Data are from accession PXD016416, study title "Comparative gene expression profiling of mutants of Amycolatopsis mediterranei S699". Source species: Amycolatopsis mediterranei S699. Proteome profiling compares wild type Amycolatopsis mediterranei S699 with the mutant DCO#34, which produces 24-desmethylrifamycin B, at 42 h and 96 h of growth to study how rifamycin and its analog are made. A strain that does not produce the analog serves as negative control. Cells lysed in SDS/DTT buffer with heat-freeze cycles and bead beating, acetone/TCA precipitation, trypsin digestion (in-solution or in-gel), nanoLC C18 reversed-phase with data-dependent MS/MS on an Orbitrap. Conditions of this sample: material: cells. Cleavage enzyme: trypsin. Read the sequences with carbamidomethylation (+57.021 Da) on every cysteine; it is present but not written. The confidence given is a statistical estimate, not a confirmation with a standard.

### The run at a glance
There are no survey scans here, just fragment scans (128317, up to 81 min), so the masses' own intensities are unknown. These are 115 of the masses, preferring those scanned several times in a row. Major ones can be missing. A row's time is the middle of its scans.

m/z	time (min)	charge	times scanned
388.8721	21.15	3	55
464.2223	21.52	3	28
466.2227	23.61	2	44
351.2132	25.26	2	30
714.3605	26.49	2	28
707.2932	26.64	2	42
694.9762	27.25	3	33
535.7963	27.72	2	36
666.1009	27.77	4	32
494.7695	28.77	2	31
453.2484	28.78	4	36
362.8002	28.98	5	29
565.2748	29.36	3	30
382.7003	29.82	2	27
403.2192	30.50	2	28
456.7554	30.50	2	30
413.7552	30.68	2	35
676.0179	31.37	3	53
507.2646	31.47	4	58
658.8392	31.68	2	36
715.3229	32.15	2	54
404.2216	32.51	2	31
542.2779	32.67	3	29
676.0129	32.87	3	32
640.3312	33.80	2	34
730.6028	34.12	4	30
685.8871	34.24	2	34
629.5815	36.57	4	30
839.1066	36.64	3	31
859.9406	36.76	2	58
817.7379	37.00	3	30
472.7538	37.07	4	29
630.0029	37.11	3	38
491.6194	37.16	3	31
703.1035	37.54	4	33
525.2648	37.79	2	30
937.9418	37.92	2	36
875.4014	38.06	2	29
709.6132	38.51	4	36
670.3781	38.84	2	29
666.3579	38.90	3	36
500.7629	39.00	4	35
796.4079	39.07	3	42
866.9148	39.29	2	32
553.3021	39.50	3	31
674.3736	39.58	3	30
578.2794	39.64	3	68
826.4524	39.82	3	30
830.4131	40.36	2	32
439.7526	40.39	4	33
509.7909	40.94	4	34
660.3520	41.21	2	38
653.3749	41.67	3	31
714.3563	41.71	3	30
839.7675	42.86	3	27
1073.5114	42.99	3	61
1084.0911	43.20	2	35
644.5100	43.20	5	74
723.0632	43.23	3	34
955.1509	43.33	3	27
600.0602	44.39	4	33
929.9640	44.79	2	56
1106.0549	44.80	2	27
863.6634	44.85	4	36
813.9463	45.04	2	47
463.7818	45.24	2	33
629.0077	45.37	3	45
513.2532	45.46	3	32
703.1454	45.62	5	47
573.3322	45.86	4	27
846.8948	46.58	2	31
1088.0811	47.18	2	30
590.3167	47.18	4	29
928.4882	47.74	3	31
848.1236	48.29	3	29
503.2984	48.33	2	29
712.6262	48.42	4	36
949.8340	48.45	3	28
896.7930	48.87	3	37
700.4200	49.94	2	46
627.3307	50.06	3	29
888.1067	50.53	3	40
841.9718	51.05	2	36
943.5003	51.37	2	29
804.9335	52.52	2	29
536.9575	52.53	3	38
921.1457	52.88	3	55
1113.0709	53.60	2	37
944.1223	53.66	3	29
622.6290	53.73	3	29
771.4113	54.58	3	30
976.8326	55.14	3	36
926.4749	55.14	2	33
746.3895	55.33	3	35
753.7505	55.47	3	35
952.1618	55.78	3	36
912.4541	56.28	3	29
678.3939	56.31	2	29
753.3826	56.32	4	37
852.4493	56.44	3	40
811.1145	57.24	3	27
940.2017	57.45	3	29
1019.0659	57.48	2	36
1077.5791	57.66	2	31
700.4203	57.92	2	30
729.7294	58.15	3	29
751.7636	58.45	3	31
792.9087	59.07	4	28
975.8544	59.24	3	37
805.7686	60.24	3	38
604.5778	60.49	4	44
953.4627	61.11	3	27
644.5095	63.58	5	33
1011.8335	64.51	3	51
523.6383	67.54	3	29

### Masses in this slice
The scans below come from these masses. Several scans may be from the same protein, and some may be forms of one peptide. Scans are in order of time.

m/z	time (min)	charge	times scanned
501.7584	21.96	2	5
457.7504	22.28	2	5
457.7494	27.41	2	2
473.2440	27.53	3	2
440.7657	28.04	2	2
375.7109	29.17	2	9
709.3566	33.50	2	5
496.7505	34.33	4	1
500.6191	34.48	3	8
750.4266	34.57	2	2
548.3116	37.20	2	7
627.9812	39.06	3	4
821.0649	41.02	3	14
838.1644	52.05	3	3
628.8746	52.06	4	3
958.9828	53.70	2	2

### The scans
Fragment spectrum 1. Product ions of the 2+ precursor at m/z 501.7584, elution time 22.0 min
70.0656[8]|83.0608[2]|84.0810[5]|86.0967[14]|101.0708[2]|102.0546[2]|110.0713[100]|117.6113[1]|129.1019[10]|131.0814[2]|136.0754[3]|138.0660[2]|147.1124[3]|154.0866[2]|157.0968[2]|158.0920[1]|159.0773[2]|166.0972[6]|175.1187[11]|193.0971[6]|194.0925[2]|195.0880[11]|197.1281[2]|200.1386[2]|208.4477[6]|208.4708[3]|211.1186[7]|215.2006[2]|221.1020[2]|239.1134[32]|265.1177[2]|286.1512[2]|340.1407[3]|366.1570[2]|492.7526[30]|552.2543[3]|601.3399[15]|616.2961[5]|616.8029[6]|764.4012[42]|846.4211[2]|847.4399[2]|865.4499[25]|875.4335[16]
Marked peaks: 101.0708 (imm(Q)) | 110.0713 (imm(H)) | 129.1019 (int(VG-CO)) | 136.0754 (imm(Y)) | 157.0968 (int(VG)) | 158.0920 (y1-NH3) | 175.1187 (y1) | 211.1186 (a2) | 221.1020 (b2-H2O) | 239.1134 (b2) | 265.1177 (int(TY)) | 286.1512 (y2-NH3) | 492.7526 (precursor-H2O++) | 601.3399 (y6) | 764.4012 (y7) | 847.4399 (y8-H2O) | 865.4499 (y8)
Best candidate: HTYVGAAQR 75%

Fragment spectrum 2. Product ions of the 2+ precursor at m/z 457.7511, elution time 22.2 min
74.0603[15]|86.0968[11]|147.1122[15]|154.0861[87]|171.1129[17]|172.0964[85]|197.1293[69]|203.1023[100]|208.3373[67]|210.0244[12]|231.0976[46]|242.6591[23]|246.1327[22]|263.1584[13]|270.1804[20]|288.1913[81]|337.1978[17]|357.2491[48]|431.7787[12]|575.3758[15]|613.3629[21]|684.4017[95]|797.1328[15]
Marked peaks: 74.0603 (a1) | 86.0968 (imm(L/I)) | 147.1122 (y1) | 203.1023 (a2) | 231.0976 (b2) | 357.2491 (y3) | 613.3629 (y6) | 684.4017 (y7)
Best candidate: TEAGAQPIK 99%

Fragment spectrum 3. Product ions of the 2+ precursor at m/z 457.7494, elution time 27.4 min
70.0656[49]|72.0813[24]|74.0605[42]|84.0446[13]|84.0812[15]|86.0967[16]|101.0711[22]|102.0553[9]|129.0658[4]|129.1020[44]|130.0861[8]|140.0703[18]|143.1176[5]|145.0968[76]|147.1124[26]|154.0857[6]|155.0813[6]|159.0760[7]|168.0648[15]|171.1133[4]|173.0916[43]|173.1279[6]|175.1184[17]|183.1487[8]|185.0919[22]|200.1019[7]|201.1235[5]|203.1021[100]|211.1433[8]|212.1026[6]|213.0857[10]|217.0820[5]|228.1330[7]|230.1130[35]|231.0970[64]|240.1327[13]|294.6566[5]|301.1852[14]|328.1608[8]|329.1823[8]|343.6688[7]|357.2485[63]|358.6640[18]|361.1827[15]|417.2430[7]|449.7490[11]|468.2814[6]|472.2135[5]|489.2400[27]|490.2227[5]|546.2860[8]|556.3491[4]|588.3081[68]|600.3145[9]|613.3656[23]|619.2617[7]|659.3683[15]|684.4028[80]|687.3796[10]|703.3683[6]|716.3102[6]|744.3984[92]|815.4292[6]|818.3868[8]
The same precursor as scan 2, but 5 min later. Recurring here: that scan's b2, y1, y3, y6 and y7.
Marked peaks: 70.0656 (imm(P)) | 74.0605 (a1) | 84.0446 (imm(E-H2O)) | 84.0812 (imm(K-NH3)) | 86.0967 (imm(L/I)) | 101.0711 (imm(Q)) | 102.0553 (imm(E)) | 129.1020 (y1-H2O) | 130.0861 (y1-NH3) | 147.1124 (y1) | 200.1019 (int(AGA)) | 203.1021 (a2) | 213.0857 (b2-H2O) | 231.0970 (b2) | 328.1608 (int(AGAQ)) | 357.2485 (y3) | 468.2814 (y4-NH3) | 556.3491 (y5) | 613.3656 (y6) | 684.4028 (y7)
Best candidate: TEAGAQPIK 99%
Probable second peptide in the scan: TAGVVQGER (2+, m/z 458.74): 173.0916 (b2) | 175.1184 (y1) | 230.1130 (b3) | 329.1823 (b4) | 361.1827 (y3) | 489.2400 (y4) | 588.3081 (y5) | 687.3796 (y6) | 744.3984 (y7)

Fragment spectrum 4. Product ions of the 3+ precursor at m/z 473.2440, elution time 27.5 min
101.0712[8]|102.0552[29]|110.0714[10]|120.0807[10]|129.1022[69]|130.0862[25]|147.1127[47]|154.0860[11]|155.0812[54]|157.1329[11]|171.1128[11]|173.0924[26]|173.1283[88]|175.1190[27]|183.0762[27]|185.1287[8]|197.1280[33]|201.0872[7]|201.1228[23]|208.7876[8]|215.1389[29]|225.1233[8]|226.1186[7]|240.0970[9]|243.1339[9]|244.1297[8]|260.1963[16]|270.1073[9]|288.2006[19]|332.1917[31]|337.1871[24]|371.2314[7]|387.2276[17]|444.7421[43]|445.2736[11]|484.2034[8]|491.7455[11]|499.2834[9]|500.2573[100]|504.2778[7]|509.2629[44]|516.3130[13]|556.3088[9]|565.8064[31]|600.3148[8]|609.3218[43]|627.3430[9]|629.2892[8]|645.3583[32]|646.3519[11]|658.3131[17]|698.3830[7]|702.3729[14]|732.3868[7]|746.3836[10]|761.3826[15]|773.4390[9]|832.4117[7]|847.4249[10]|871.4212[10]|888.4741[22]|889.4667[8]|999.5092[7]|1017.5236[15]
Marked peaks: 101.0712 (imm(Q)) | 102.0552 (a1) | 129.1022 (y1-H2O) | 130.0862 (y1-NH3) | 147.1127 (y1) | 173.0924 (a2) | 173.1283 (int(SL-CO)) | 183.0762 (b2-H2O) | 201.0872 (b2) | 201.1228 (int(SL)) | 215.1389 (int(LE-CO)) | 225.1233 (int(LE-H2O)) | 243.1339 (int(LE)) | 244.1297 (int(DK)) | 260.1963 (y2) | 270.1073 (b3-H2O) | 371.2314 (y3-NH3) | 387.2276 (y6++) | 444.7421 (y7++) | 499.2834 (y4-NH3) | 500.2573 (y8-H2O++) | 509.2629 (y8++) | 516.3130 (y4) | 565.8064 (y9++) | 600.3148 (y10-H2O++) | 609.3218 (y10++) | 627.3430 (y5-H2O) | 645.3583 (y5) | 888.4741 (y7) | 999.5092 (y8-H2O) | 1017.5236 (y8)
Best candidate: EASLEDKEQQLK 99%

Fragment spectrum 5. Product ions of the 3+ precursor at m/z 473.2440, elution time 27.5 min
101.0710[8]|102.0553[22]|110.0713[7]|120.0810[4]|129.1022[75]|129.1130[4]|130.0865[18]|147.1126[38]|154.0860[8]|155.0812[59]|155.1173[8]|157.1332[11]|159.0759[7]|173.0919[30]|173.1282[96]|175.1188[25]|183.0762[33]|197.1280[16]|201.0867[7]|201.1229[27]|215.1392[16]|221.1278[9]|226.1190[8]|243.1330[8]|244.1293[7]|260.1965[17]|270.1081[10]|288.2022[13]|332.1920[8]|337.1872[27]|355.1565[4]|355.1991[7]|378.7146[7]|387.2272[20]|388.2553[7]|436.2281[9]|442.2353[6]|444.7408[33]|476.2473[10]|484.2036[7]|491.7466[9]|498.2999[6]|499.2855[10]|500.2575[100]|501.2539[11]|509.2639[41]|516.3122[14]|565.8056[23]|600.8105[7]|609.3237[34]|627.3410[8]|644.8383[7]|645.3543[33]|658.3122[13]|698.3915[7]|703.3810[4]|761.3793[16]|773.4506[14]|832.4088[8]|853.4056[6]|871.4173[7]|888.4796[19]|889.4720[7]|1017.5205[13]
The same precursor as scan 4 and at about the same time. The peaks in common include that scan's y5, y6++, y7, y7++, y8, y8++, y9++ and y10++.
Marked peaks: 101.0710 (imm(Q)) | 102.0553 (a1) | 129.1022 (y1-H2O) | 130.0865 (y1-NH3) | 147.1126 (y1) | 159.0759 (int(AS)) | 173.0919 (a2) | 173.1282 (int(SL-CO)) | 183.0762 (b2-H2O) | 201.0867 (b2) | 201.1229 (int(SL)) | 215.1392 (int(LE-CO)) | 243.1330 (int(LE)) | 244.1293 (int(DK)) | 260.1965 (y2) | 270.1081 (b3-H2O) | 378.7146 (y6-NH3++) | 387.2272 (y6++) | 388.2553 (y3) | 436.2281 (y7-NH3++) | 444.7408 (y7++) | 498.2999 (y4-H2O) | 499.2855 (y4-NH3) | 500.2575 (y8-H2O++) | 509.2639 (y8++) | 516.3122 (y4) | 565.8056 (y9++) | 600.8105 (y10-NH3++) | 609.3237 (y10++) | 627.3410 (y5-H2O) | 644.8383 (y11++) | 645.3543 (y5) | 773.4506 (y6) | 888.4796 (y7) | 1017.5205 (y8)
Best candidate: EASLEDKEQQLK 99%

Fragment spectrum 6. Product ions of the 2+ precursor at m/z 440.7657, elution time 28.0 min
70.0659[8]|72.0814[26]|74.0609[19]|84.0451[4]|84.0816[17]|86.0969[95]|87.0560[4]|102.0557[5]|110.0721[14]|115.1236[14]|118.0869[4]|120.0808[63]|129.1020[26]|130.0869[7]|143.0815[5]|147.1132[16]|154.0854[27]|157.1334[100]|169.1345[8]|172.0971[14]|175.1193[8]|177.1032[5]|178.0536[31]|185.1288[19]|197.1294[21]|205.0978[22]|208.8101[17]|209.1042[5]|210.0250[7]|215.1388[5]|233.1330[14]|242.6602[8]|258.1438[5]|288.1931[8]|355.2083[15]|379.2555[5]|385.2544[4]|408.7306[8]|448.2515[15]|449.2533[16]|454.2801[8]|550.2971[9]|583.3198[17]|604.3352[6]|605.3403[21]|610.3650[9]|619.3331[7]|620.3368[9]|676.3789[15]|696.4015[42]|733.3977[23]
Marked peaks: 72.0814 (imm(V)) | 84.0451 (imm(E-H2O)) | 84.0816 (imm(K-NH3)) | 86.0969 (imm(L/I)) | 102.0557 (imm(E)) | 110.0721 (imm(H)) | 129.1020 (y1-H2O) | 130.0869 (y1-NH3) | 147.1132 (y1) | 157.1334 (a2) | 185.1288 (b2) | 209.1042 (int(HA)) | 355.2083 (y3) | 454.2801 (y4) | 583.3198 (y5) | 696.4015 (y6)
Best candidate: AILEVHAK 90%

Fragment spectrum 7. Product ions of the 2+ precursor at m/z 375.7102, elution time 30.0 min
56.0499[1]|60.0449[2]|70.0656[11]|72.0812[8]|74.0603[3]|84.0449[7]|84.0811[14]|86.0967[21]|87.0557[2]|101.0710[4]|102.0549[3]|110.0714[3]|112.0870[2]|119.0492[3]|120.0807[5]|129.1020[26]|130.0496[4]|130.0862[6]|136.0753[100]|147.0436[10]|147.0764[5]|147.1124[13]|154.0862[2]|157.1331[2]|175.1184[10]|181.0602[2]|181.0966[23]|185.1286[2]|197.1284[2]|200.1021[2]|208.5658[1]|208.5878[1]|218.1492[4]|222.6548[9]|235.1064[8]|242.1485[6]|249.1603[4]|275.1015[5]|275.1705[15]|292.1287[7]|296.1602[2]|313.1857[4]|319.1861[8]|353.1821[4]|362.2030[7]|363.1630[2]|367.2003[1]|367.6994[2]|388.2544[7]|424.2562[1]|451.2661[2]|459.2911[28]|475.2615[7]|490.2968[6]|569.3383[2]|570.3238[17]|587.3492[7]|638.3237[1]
Marked peaks: 84.0449 (imm(Q-NH3)) | 84.0811 (imm(K-NH3)) | 86.0967 (imm(L/I)) | 101.0710 (imm(Q)) | 129.1020 (y1-H2O) | 130.0862 (y1-NH3) | 136.0753 (imm(Y)) | 147.1124 (y1) | 157.1331 (int(AL-CO)) | 185.1286 (int(AL)) | 200.1021 (int(QA)) | 218.1492 (y2) | 242.1485 (int(ALG)) | 275.1015 (b2-NH3) | 275.1705 (y3) | 292.1287 (b2) | 313.1857 (int(QAL)) | 363.1630 (b3) | 367.2003 (precursor-NH3++) | 388.2544 (y4) | 459.2911 (y5) | 570.3238 (y6-NH3) | 587.3492 (y6)
Best candidate: YQALGAK 99%

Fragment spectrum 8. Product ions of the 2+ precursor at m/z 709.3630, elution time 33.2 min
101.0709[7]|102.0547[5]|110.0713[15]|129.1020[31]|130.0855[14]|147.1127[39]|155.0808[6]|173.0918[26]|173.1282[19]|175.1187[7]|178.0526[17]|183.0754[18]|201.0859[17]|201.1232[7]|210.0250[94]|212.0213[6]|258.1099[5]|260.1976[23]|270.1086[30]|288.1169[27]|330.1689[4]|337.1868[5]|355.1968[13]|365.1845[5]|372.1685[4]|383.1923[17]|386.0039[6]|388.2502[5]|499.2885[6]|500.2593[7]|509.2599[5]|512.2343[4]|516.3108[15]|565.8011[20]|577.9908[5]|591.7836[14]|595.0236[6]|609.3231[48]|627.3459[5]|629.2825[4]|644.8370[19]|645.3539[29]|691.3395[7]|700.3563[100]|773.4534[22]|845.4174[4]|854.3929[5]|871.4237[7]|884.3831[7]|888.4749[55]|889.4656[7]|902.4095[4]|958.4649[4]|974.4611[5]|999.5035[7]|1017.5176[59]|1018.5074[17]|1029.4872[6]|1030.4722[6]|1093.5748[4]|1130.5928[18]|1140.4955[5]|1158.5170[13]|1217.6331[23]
Same neutral mass as scan 4, at another charge, but 6 min later. Recurring here: that scan's y2, y4, y5, y7, y8, y8++, y9++ and y10++.
Marked peaks: 101.0709 (imm(Q)) | 102.0547 (a1) | 129.1020 (y1-H2O) | 130.0855 (y1-NH3) | 147.1127 (y1) | 173.0918 (a2) | 173.1282 (int(SL-CO)) | 183.0754 (b2-H2O) | 201.0859 (b2) | 201.1232 (int(SL)) | 260.1976 (y2) | 270.1086 (b3-H2O) | 288.1169 (b3) | 383.1923 (b4-H2O) | 388.2502 (y3) | 499.2885 (y4-NH3) | 500.2593 (y8-H2O++) | 509.2599 (y8++) | 512.2343 (b5-H2O) | 516.3108 (y4) | 565.8011 (y9++) | 609.3231 (y10++) | 627.3459 (y5-H2O) | 644.8370 (y11++) | 645.3539 (y5) | 700.3563 (precursor-H2O++) | 773.4534 (y6) | 884.3831 (b8-H2O) | 888.4749 (y7) | 902.4095 (b8) | 999.5035 (y8-H2O) | 1017.5176 (y8) | 1030.4722 (b9) | 1130.5928 (y9) | 1140.4955 (b10-H2O) | 1158.5170 (b10) | 1217.6331 (y10)
Best candidate: EASLEDKEQQLK 99%

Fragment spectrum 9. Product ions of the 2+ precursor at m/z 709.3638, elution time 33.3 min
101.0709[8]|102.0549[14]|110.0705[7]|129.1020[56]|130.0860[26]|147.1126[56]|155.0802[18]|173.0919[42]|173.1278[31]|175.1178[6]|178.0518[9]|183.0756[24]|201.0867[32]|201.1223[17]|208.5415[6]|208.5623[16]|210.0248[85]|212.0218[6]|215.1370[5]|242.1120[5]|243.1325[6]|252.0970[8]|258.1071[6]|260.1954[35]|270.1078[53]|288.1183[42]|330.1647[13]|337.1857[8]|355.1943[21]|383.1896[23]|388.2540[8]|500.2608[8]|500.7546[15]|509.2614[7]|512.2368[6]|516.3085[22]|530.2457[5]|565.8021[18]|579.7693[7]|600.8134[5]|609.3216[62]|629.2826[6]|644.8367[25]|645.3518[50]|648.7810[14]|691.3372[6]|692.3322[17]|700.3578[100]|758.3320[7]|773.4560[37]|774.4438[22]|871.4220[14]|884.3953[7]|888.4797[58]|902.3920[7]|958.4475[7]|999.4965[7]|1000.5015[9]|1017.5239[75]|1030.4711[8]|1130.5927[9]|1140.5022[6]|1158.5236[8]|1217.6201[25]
Same precursor as scan 8 and at about the same time. Shared peaks include that scan's y7, y8, y8++, y9, y9++, y10, y10++ and y11++.
Marked peaks: 101.0709 (imm(Q)) | 102.0549 (a1) | 129.1020 (y1-H2O) | 130.0860 (y1-NH3) | 147.1126 (y1) | 173.0919 (a2) | 173.1278 (int(SL-CO)) | 183.0756 (b2-H2O) | 201.0867 (b2) | 201.1223 (int(SL)) | 215.1370 (int(LE-CO)) | 243.1325 (int(LE)) | 258.1071 (int(EQ)) | 260.1954 (y2) | 270.1078 (b3-H2O) | 288.1183 (b3) | 330.1647 (int(SLE)) | 383.1896 (b4-H2O) | 388.2540 (y3) | 500.2608 (y8-H2O++) | 500.7546 (y8-NH3++) | 509.2614 (y8++) | 512.2368 (b5-H2O) | 516.3085 (y4) | 530.2457 (b5) | 565.8021 (y9++) | 579.7693 (b10++) | 600.8134 (y10-NH3++) | 609.3216 (y10++) | 644.8367 (y11++) | 645.3518 (y5) | 700.3578 (precursor-H2O++) | 773.4560 (y6) | 884.3953 (b8-H2O) | 888.4797 (y7) | 999.4965 (y8-H2O) | 1000.5015 (y8-NH3) | 1017.5239 (y8) | 1030.4711 (b9) | 1130.5927 (y9) | 1140.5022 (b10-H2O) | 1158.5236 (b10) | 1217.6201 (y10)
Best candidate: EASLEDKEQQLK 99%

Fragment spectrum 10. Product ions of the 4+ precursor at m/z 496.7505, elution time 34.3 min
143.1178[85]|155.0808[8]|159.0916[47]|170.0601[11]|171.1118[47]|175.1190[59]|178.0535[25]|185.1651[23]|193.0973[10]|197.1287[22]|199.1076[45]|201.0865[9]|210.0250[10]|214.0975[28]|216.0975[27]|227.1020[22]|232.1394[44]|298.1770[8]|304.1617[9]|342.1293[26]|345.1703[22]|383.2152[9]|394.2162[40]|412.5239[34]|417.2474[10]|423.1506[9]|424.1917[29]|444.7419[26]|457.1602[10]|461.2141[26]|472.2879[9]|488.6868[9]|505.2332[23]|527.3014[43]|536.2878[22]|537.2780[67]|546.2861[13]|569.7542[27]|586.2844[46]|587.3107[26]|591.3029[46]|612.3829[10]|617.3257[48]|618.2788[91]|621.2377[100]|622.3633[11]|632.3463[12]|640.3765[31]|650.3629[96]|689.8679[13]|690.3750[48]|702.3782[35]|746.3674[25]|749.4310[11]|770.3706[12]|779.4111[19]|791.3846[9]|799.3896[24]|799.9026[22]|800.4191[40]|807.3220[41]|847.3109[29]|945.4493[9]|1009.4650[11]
Marked peaks: 175.1190 (y1) | 216.0975 (b3) | 342.1293 (int(PED)) | 412.5239 (y10+++) | 424.1917 (b5) | 472.2879 (y4-CH4SO) | 505.2332 (y8++) | 536.2878 (y4) | 537.2780 (b6) | 569.7542 (y9++) | 586.2844 (y10-CH4SO++) | 587.3107 (y5-CH4SO) | 618.2788 (y10++) | 622.3633 (a7) | 632.3463 (b7-H2O) | 650.3629 (b7) | 749.4310 (b8) | 779.4111 (y6) | 1009.4650 (y8)
Best candidate: TGGHALLVPEDDKDLM[+15.9949]TR 99%

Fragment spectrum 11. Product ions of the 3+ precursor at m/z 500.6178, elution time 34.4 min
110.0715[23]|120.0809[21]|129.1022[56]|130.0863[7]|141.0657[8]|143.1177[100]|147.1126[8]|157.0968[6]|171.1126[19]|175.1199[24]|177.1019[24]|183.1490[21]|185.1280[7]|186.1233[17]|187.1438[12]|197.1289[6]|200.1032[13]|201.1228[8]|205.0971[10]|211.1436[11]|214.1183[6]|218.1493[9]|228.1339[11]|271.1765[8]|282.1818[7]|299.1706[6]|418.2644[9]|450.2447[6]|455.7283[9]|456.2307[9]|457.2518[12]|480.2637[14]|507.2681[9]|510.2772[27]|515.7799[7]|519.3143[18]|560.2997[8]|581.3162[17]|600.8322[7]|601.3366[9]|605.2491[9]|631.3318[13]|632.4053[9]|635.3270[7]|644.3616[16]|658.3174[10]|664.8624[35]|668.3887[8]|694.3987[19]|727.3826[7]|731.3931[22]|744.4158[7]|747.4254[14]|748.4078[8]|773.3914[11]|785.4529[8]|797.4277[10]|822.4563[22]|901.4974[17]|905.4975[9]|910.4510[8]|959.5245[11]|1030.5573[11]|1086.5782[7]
Marked peaks: 129.1022 (y1-H2O) | 130.0863 (y1-NH3) | 147.1126 (y1) | 186.1233 (b2) | 201.1228 (y2-NH3) | 218.1493 (y2) | 418.2644 (y4) | 519.3143 (y5) | 600.8322 (y12-NH3++) | 601.3366 (y12-NH3++ iso1) | 632.4053 (y6) | 747.4254 (y7) | 905.4975 (y9) | 1086.5782 (y11-H2O)
Best candidate: GKPIAQGTDLTSLAK 90%
Probable second peptide in the scan: GIGAAVAHQLAPTHR (3+, m/z 500.28): 171.1126 (b2) | 175.1199 (y1) | 228.1339 (b3) | 299.1706 (b4) | 510.2772 (y4) | 581.3162 (y5) | 694.3987 (y6) | 822.4563 (y7) | 1030.5573 (y9)

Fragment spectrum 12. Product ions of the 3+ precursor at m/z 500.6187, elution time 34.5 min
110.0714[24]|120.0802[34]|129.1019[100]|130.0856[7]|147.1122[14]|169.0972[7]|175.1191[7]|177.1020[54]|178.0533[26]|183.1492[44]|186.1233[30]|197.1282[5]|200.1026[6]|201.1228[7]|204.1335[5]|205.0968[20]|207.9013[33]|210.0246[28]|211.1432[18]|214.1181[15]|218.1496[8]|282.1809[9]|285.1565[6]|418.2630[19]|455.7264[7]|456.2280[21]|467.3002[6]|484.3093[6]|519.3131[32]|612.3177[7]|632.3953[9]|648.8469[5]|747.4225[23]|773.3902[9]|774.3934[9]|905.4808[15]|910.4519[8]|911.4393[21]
The same precursor as scan 11 and at about the same time. Recurring here: scan 11's b2, y1, y2, y4, y5, y6, y7 and y9.
Marked peaks: 129.1019 (y1-H2O) | 130.0856 (y1-NH3) | 147.1122 (y1) | 169.0972 (b2-NH3) | 186.1233 (b2) | 201.1228 (y2-NH3) | 218.1496 (y2) | 282.1809 (int(PIA)) | 418.2630 (y4) | 467.3002 (b5) | 519.3131 (y5) | 632.3953 (y6) | 747.4225 (y7) | 905.4808 (y9)
Best candidate: GKPIAQGTDLTSLAK 99%

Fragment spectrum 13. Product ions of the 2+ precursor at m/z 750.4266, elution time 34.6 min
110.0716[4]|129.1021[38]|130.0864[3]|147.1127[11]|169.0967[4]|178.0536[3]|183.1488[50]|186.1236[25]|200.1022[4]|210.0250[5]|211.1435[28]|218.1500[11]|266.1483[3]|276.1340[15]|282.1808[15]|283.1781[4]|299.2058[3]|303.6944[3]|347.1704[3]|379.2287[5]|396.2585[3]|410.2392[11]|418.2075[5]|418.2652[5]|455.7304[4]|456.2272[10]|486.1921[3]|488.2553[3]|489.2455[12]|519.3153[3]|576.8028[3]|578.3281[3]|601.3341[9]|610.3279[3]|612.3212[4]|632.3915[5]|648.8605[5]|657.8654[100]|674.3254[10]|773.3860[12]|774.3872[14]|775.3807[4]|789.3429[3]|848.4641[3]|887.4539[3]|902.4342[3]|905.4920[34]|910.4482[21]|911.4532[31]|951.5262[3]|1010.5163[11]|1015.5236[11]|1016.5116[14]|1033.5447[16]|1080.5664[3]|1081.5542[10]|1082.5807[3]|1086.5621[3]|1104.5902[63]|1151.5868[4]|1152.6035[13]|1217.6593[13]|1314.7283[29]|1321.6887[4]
The same neutral mass as scan 12, at another charge and at about the same time. Shared peaks include that scan's b2, y1, y2, y4, y5, y6 and y9.
Marked peaks: 129.1021 (y1-H2O) | 130.0864 (y1-NH3) | 147.1127 (y1) | 169.0967 (b2-NH3) | 183.1488 (int(PI-CO)) | 186.1236 (b2) | 200.1022 (int(AQ)) | 211.1435 (int(PI)) | 218.1500 (y2) | 266.1483 (b3-NH3) | 282.1808 (int(PIA)) | 283.1781 (b3) | 379.2287 (b4-NH3) | 396.2585 (b4) | 410.2392 (int(PIAQ)) | 418.2652 (y4) | 519.3153 (y5) | 576.8028 (b12-NH3++) | 578.3281 (b6-NH3) | 632.3915 (y6) | 648.8605 (y13-H2O++) | 657.8654 (y13++) | 848.4641 (y8) | 905.4920 (y9) | 1015.5236 (y10-H2O) | 1016.5116 (y10-NH3) | 1033.5447 (y10) | 1082.5807 (b11) | 1086.5621 (y11-H2O) | 1104.5902 (y11) | 1151.5868 (b12-H2O) | 1152.6035 (b12-NH3) | 1217.6593 (y12) | 1314.7283 (y13)
Best candidate: GKPIAQGTDLTSLAK 99%
Probable second peptide in the scan: GFAAAAVHGDLGQGAR (2+, m/z 749.38): 276.1340 (b3) | 347.1704 (b4) | 418.2075 (b5) | 488.2553 (y5) | 489.2455 (b6) | 773.3860 (y8) | 910.4482 (y9)

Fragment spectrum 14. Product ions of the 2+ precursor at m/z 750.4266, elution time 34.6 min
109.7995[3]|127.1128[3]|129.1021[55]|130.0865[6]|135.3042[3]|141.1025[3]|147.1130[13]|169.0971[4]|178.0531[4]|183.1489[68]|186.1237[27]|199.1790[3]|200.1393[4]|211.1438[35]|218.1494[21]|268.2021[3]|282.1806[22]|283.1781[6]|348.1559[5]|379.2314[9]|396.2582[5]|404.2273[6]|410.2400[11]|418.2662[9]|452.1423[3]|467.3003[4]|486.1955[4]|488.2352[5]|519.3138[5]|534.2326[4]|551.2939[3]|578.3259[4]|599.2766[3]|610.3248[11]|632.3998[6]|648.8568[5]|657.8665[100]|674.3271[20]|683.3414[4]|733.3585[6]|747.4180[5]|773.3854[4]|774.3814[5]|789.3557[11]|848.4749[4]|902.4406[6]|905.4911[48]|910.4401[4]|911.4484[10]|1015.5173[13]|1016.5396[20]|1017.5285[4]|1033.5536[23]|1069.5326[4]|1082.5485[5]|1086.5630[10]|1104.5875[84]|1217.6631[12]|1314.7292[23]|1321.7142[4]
The same precursor as scan 13 and at about the same time. Recurring here: scan 13's y6, y8, y9, y10, y11, y12, y13 and y13++.
Marked peaks: 129.1021 (y1-H2O) | 130.0865 (y1-NH3) | 147.1130 (y1) | 169.0971 (b2-NH3) | 183.1489 (int(PI-CO)) | 186.1237 (b2) | 200.1393 (y2-H2O) | 211.1438 (int(PI)) | 218.1494 (y2) | 282.1806 (int(PIA)) | 283.1781 (b3) | 379.2314 (b4-NH3) | 396.2582 (b4) | 410.2400 (int(PIAQ)) | 418.2662 (y4) | 467.3003 (b5) | 519.3138 (y5) | 578.3259 (b6-NH3) | 632.3998 (y6) | 648.8568 (y13-H2O++) | 657.8665 (y13++) | 747.4180 (y7) | 848.4749 (y8) | 905.4911 (y9) | 1016.5396 (y10-NH3) | 1033.5536 (y10) | 1086.5630 (y11-H2O) | 1104.5875 (y11) | 1217.6631 (y12) | 1314.7292 (y13)
Best candidate: GKPIAQGTDLTSLAK 99%
Probable second peptide in the scan: DGNQALIDPM[+15.9949]SPAR (2+, m/z 750.86): 486.1955 (b5) | 599.2766 (b6) | 674.3271 (y6) | 789.3557 (y7) | 902.4406 (y8) | 1015.5173 (y9)

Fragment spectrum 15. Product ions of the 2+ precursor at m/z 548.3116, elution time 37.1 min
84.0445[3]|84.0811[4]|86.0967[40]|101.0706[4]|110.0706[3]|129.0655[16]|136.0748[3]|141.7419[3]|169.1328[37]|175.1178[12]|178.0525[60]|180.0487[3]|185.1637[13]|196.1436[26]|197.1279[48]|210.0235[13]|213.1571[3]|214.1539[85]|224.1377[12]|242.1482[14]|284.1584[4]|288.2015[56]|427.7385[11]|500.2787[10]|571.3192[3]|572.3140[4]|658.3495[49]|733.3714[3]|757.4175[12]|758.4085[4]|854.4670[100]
Marked peaks: 84.0445 (imm(Q-NH3)) | 86.0967 (imm(L/I)) | 101.0706 (a1) | 169.1328 (int(PV-CO)) | 175.1178 (y1) | 197.1279 (int(PV)) | 214.1539 (a2) | 224.1377 (b2-H2O) | 242.1482 (b2) | 284.1584 (int(PVS)) | 288.2015 (y2) | 427.7385 (y8++) | 500.2787 (y4) | 571.3192 (y5) | 658.3495 (y6) | 757.4175 (y7) | 854.4670 (y8)
Best candidate: QIPVSAPDLR 99%

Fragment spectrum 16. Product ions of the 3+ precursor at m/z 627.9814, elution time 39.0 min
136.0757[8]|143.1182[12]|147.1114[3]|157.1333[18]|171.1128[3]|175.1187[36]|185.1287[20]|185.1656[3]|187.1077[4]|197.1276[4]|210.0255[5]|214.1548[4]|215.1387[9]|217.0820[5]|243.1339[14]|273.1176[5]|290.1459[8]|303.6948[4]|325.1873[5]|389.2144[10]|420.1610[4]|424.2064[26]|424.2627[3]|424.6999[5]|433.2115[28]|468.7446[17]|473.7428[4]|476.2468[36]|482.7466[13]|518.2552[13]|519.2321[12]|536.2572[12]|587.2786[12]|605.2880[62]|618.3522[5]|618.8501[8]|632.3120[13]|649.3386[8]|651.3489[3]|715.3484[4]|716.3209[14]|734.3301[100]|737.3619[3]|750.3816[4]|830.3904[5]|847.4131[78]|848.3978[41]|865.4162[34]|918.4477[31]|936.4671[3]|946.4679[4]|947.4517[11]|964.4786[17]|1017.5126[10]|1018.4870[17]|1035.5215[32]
Marked peaks: 143.1182 (int(VA-CO)) | 157.1333 (int(AL-CO)) | 171.1128 (int(VA)) | 175.1187 (y1) | 185.1287 (int(AL)) | 187.1077 (int(SV)) | 197.1276 (int(IT-H2O)) | 215.1387 (int(IT)) | 217.0820 (int(TD)) | 243.1339 (int(LE)) | 273.1176 (y2-NH3) | 290.1459 (y2) | 389.2144 (y3) | 420.1610 (b4-NH3) | 424.2064 (y7++) | 424.6999 (b8-NH3++) | 433.2115 (b8++) | 473.7428 (b9-H2O++) | 476.2468 (y4) | 482.7466 (b9++) | 519.2321 (b5-NH3) | 536.2572 (b5) | 587.2786 (y5-H2O) | 605.2880 (y5) | 632.3120 (b6-NH3) | 649.3386 (b6) | 716.3209 (y6-H2O) | 734.3301 (y6) | 750.3816 (b7) | 830.3904 (y7-NH3) | 847.4131 (y7) | 848.3978 (b8-NH3) | 865.4162 (b8) | 918.4477 (y8) | 946.4679 (b9-H2O) | 947.4517 (b9-NH3) | 964.4786 (b9) | 1017.5126 (y9) | 1018.4870 (b10-NH3) | 1035.5215 (b10)
Best candidate: QNGHVITDVALEESVDR 99%

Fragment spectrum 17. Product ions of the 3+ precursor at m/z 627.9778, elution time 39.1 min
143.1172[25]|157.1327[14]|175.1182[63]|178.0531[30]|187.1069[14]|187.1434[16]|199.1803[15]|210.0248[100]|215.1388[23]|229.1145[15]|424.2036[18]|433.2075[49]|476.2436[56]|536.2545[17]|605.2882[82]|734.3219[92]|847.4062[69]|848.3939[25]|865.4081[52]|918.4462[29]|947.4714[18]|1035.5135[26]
The same precursor as scan 16 and at about the same time. Shared peaks include that scan's b10, y1, y4, y5, y6, y7, y7++ and y8.
Marked peaks: 175.1182 (y1) | 187.1069 (int(SV)) | 187.1434 (int(IT-CO)) | 215.1388 (int(IT)) | 424.2036 (y7++) | 433.2075 (b8++) | 476.2436 (y4) | 536.2545 (b5) | 605.2882 (y5) | 734.3219 (y6) | 847.4062 (y7) | 848.3939 (b8-NH3) | 865.4081 (b8) | 918.4462 (y8) | 1035.5135 (b10)
Best candidate: QNGHVITDVALEESVDR 90%

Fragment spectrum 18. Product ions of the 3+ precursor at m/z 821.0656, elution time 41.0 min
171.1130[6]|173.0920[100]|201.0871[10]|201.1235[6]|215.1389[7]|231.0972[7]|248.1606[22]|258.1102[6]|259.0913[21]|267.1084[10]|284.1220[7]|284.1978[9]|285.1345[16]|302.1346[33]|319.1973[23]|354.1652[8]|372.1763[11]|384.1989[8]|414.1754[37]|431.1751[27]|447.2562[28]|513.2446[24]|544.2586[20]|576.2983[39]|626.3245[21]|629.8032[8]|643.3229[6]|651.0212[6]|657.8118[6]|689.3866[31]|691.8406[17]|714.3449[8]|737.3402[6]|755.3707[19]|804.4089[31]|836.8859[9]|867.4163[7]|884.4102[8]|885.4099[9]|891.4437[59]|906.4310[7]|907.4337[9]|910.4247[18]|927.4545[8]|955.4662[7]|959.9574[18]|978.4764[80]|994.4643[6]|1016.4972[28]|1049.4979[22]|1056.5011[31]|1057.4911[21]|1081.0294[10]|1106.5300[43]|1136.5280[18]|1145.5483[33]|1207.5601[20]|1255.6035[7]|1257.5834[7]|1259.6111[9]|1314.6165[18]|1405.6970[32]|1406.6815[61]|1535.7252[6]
Marked peaks: 173.0920 (b2) | 201.0871 (int(AE)) | 231.0972 (int(EE-CO)) | 248.1606 (y2) | 258.1102 (int(EQ)) | 259.0913 (int(EE)) | 267.1084 (int(HE)) | 284.1220 (b3-H2O) | 285.1345 (int(FH)) | 302.1346 (b3) | 319.1973 (y3) | 354.1652 (int(EEL-H2O)) | 372.1763 (int(EEL)) | 414.1754 (int(FHE)) | 431.1751 (b4) | 447.2562 (y4) | 513.2446 (int(VFHE)) | 544.2586 (b5) | 576.2983 (y5) | 643.3229 (b6) | 689.3866 (y6) | 804.4089 (y7) | 891.4437 (y8) | 927.4545 (b8) | 978.4764 (y9) | 1049.4979 (y10) | 1056.5011 (b9) | 1106.5300 (y11) | 1136.5280 (y21-NH3++) | 1405.6970 (y14)
Best candidate: TAEELVFHEPTTGASSDIEQATK 99%

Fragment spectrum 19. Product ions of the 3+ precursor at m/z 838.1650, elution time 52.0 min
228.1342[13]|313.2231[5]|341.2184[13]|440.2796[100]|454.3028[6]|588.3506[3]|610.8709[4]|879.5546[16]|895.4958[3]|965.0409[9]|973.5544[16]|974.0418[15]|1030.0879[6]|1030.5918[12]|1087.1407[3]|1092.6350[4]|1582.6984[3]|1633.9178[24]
Marked peaks: 228.1342 (b3) | 313.2231 (a4) | 341.2184 (b4) | 440.2796 (y8++) | 454.3028 (b5) | 610.8709 (y11++) | 879.5546 (y8) | 965.0409 (y18-NH3++) | 973.5544 (y18++) | 1030.0879 (y19++) | 1030.5918 (y19++ iso1) | 1092.6350 (b21++) | 1633.9178 (b16)
Best candidate: GGIILIAATNRPDILDPALLRPGR 90%

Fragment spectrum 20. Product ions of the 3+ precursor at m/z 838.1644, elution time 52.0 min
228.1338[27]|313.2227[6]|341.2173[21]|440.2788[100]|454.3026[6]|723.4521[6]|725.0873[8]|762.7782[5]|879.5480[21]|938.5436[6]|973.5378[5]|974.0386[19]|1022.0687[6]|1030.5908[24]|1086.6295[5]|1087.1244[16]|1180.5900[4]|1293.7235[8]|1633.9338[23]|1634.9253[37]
Same precursor as scan 19 and at about the same time. Recurring here: that scan's b3, b4, b5, b16, y8, y8++ and y18++.
Marked peaks: 228.1338 (b3) | 313.2227 (a4) | 341.2173 (b4) | 440.2788 (y8++) | 454.3026 (b5) | 879.5480 (y8) | 973.5378 (y18++) | 1086.6295 (y20++) | 1633.9338 (b16) | 1634.9253 (b16 iso1)
Best candidate: GGIILIAATNRPDILDPALLRPGR 60%

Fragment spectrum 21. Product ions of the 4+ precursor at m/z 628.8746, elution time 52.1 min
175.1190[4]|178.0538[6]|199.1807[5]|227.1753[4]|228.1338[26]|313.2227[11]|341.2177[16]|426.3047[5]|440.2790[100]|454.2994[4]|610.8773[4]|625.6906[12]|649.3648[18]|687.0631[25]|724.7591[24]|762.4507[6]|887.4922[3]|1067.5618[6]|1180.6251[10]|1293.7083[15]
The same neutral mass as scan 19, in a different charge state and at about the same time. Recurring here: that scan's b3, b4, b5, y8++ and y11++.
Marked peaks: 175.1190 (y1) | 199.1807 (int(II-CO)) | 227.1753 (int(II)) | 228.1338 (b3) | 313.2227 (a4) | 341.2177 (b4) | 426.3047 (a5) | 440.2790 (y8++) | 454.2994 (b5) | 610.8773 (y11++) | 625.6906 (y17+++) | 649.3648 (y18+++) | 687.0631 (y19+++) | 724.7591 (y20+++) | 762.4507 (y21+++)
Best candidate: GGIILIAATNRPDILDPALLRPGR 90%

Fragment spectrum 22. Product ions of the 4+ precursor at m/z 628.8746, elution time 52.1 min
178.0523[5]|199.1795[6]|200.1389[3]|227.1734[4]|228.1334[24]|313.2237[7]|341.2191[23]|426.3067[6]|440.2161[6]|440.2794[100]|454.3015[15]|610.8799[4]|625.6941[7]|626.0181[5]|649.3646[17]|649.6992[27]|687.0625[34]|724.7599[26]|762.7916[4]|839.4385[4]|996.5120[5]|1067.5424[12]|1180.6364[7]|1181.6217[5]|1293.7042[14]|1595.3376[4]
Same precursor as scan 21 and at about the same time. Recurring here: scan 21's b4, b5, y8++, y11++, y17+++, y18+++, y19+++ and y20+++.
Marked peaks: 199.1795 (int(II-CO)) | 200.1389 (a3) | 227.1734 (int(II)) | 228.1334 (b3) | 313.2237 (a4) | 341.2191 (b4) | 426.3067 (a5) | 440.2794 (y8++) | 454.3015 (b5) | 610.8799 (y11++) | 625.6941 (y17+++) | 649.3646 (y18+++) | 649.6992 (y18+++ iso1) | 687.0625 (y19+++) | 724.7599 (y20+++)
Best candidate: GGIILIAATNRPDILDPALLRPGR 90%

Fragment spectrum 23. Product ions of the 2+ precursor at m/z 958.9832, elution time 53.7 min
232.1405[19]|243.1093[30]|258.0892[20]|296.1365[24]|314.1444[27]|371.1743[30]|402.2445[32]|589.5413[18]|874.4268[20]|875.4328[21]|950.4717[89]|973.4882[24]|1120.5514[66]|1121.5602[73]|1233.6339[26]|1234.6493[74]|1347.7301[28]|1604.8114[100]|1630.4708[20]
Marked peaks: 232.1405 (y2) | 243.1093 (b2) | 258.0892 (int(PC)) | 296.1365 (b3-H2O) | 314.1444 (b3) | 371.1743 (int(PCI)) | 402.2445 (y4) | 874.4268 (y8) | 875.4328 (y8 iso1) | 950.4717 (precursor-NH3++) | 973.4882 (y9) | 1120.5514 (y10) | 1121.5602 (y10 iso1) | 1233.6339 (y11)
Best candidate: QNAPCIIFVDEIDAVGR 99%

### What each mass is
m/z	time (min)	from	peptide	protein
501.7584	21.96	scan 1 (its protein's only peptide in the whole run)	HTYVGAAQR (uncertain)	D-alanyl-D-alanine carboxypeptidase (A0A9R0NRN1), if the peptide is right (rests on one peptide)
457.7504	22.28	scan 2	TEAGAQPIK	ftsH
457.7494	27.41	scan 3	TEAGAQPIK	ftsH
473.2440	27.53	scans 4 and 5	EASLEDKEQQLK	ftsH
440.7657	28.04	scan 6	AILEVHAK	ftsH
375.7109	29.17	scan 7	YQALGAK	ftsH
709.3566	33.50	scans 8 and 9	EASLEDKEQQLK	ftsH
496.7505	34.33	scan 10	TGGHALLVPEDDKDLM[+15.9949]TR	ftsH
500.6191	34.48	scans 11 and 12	GKPIAQGTDLTSLAK	ftsH
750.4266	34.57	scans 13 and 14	GKPIAQGTDLTSLAK	ftsH
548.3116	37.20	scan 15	QIPVSAPDLR	ftsH
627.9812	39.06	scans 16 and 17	QNGHVITDVALEESVDR	ftsH
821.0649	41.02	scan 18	TAEELVFHEPTTGASSDIEQATK	ftsH
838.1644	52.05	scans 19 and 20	GGIILIAATNRPDILDPALLRPGR	ftsH
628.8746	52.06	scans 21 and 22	GGIILIAATNRPDILDPALLRPGR	ftsH
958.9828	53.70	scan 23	QNAPCIIFVDEIDAVGR	ftsH

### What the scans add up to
- Scans 2, 3, 4, 5, 6, 7, 8, 9, 10, 11, 12, 13, 14, 15, 16, 17, 18, 19, 21, 22 and 23: 11 peptides of ATP-dependent zinc metalloprotease FtsH (ftsH, A0A9R0UDY3). These scans cover residues 53-64, 100-108, 196-202, 261-277, 308-331, 335-344, 348-370, 394-410, 461-478 and 493-515 of its 799 residues. Scan 20 may belong here too.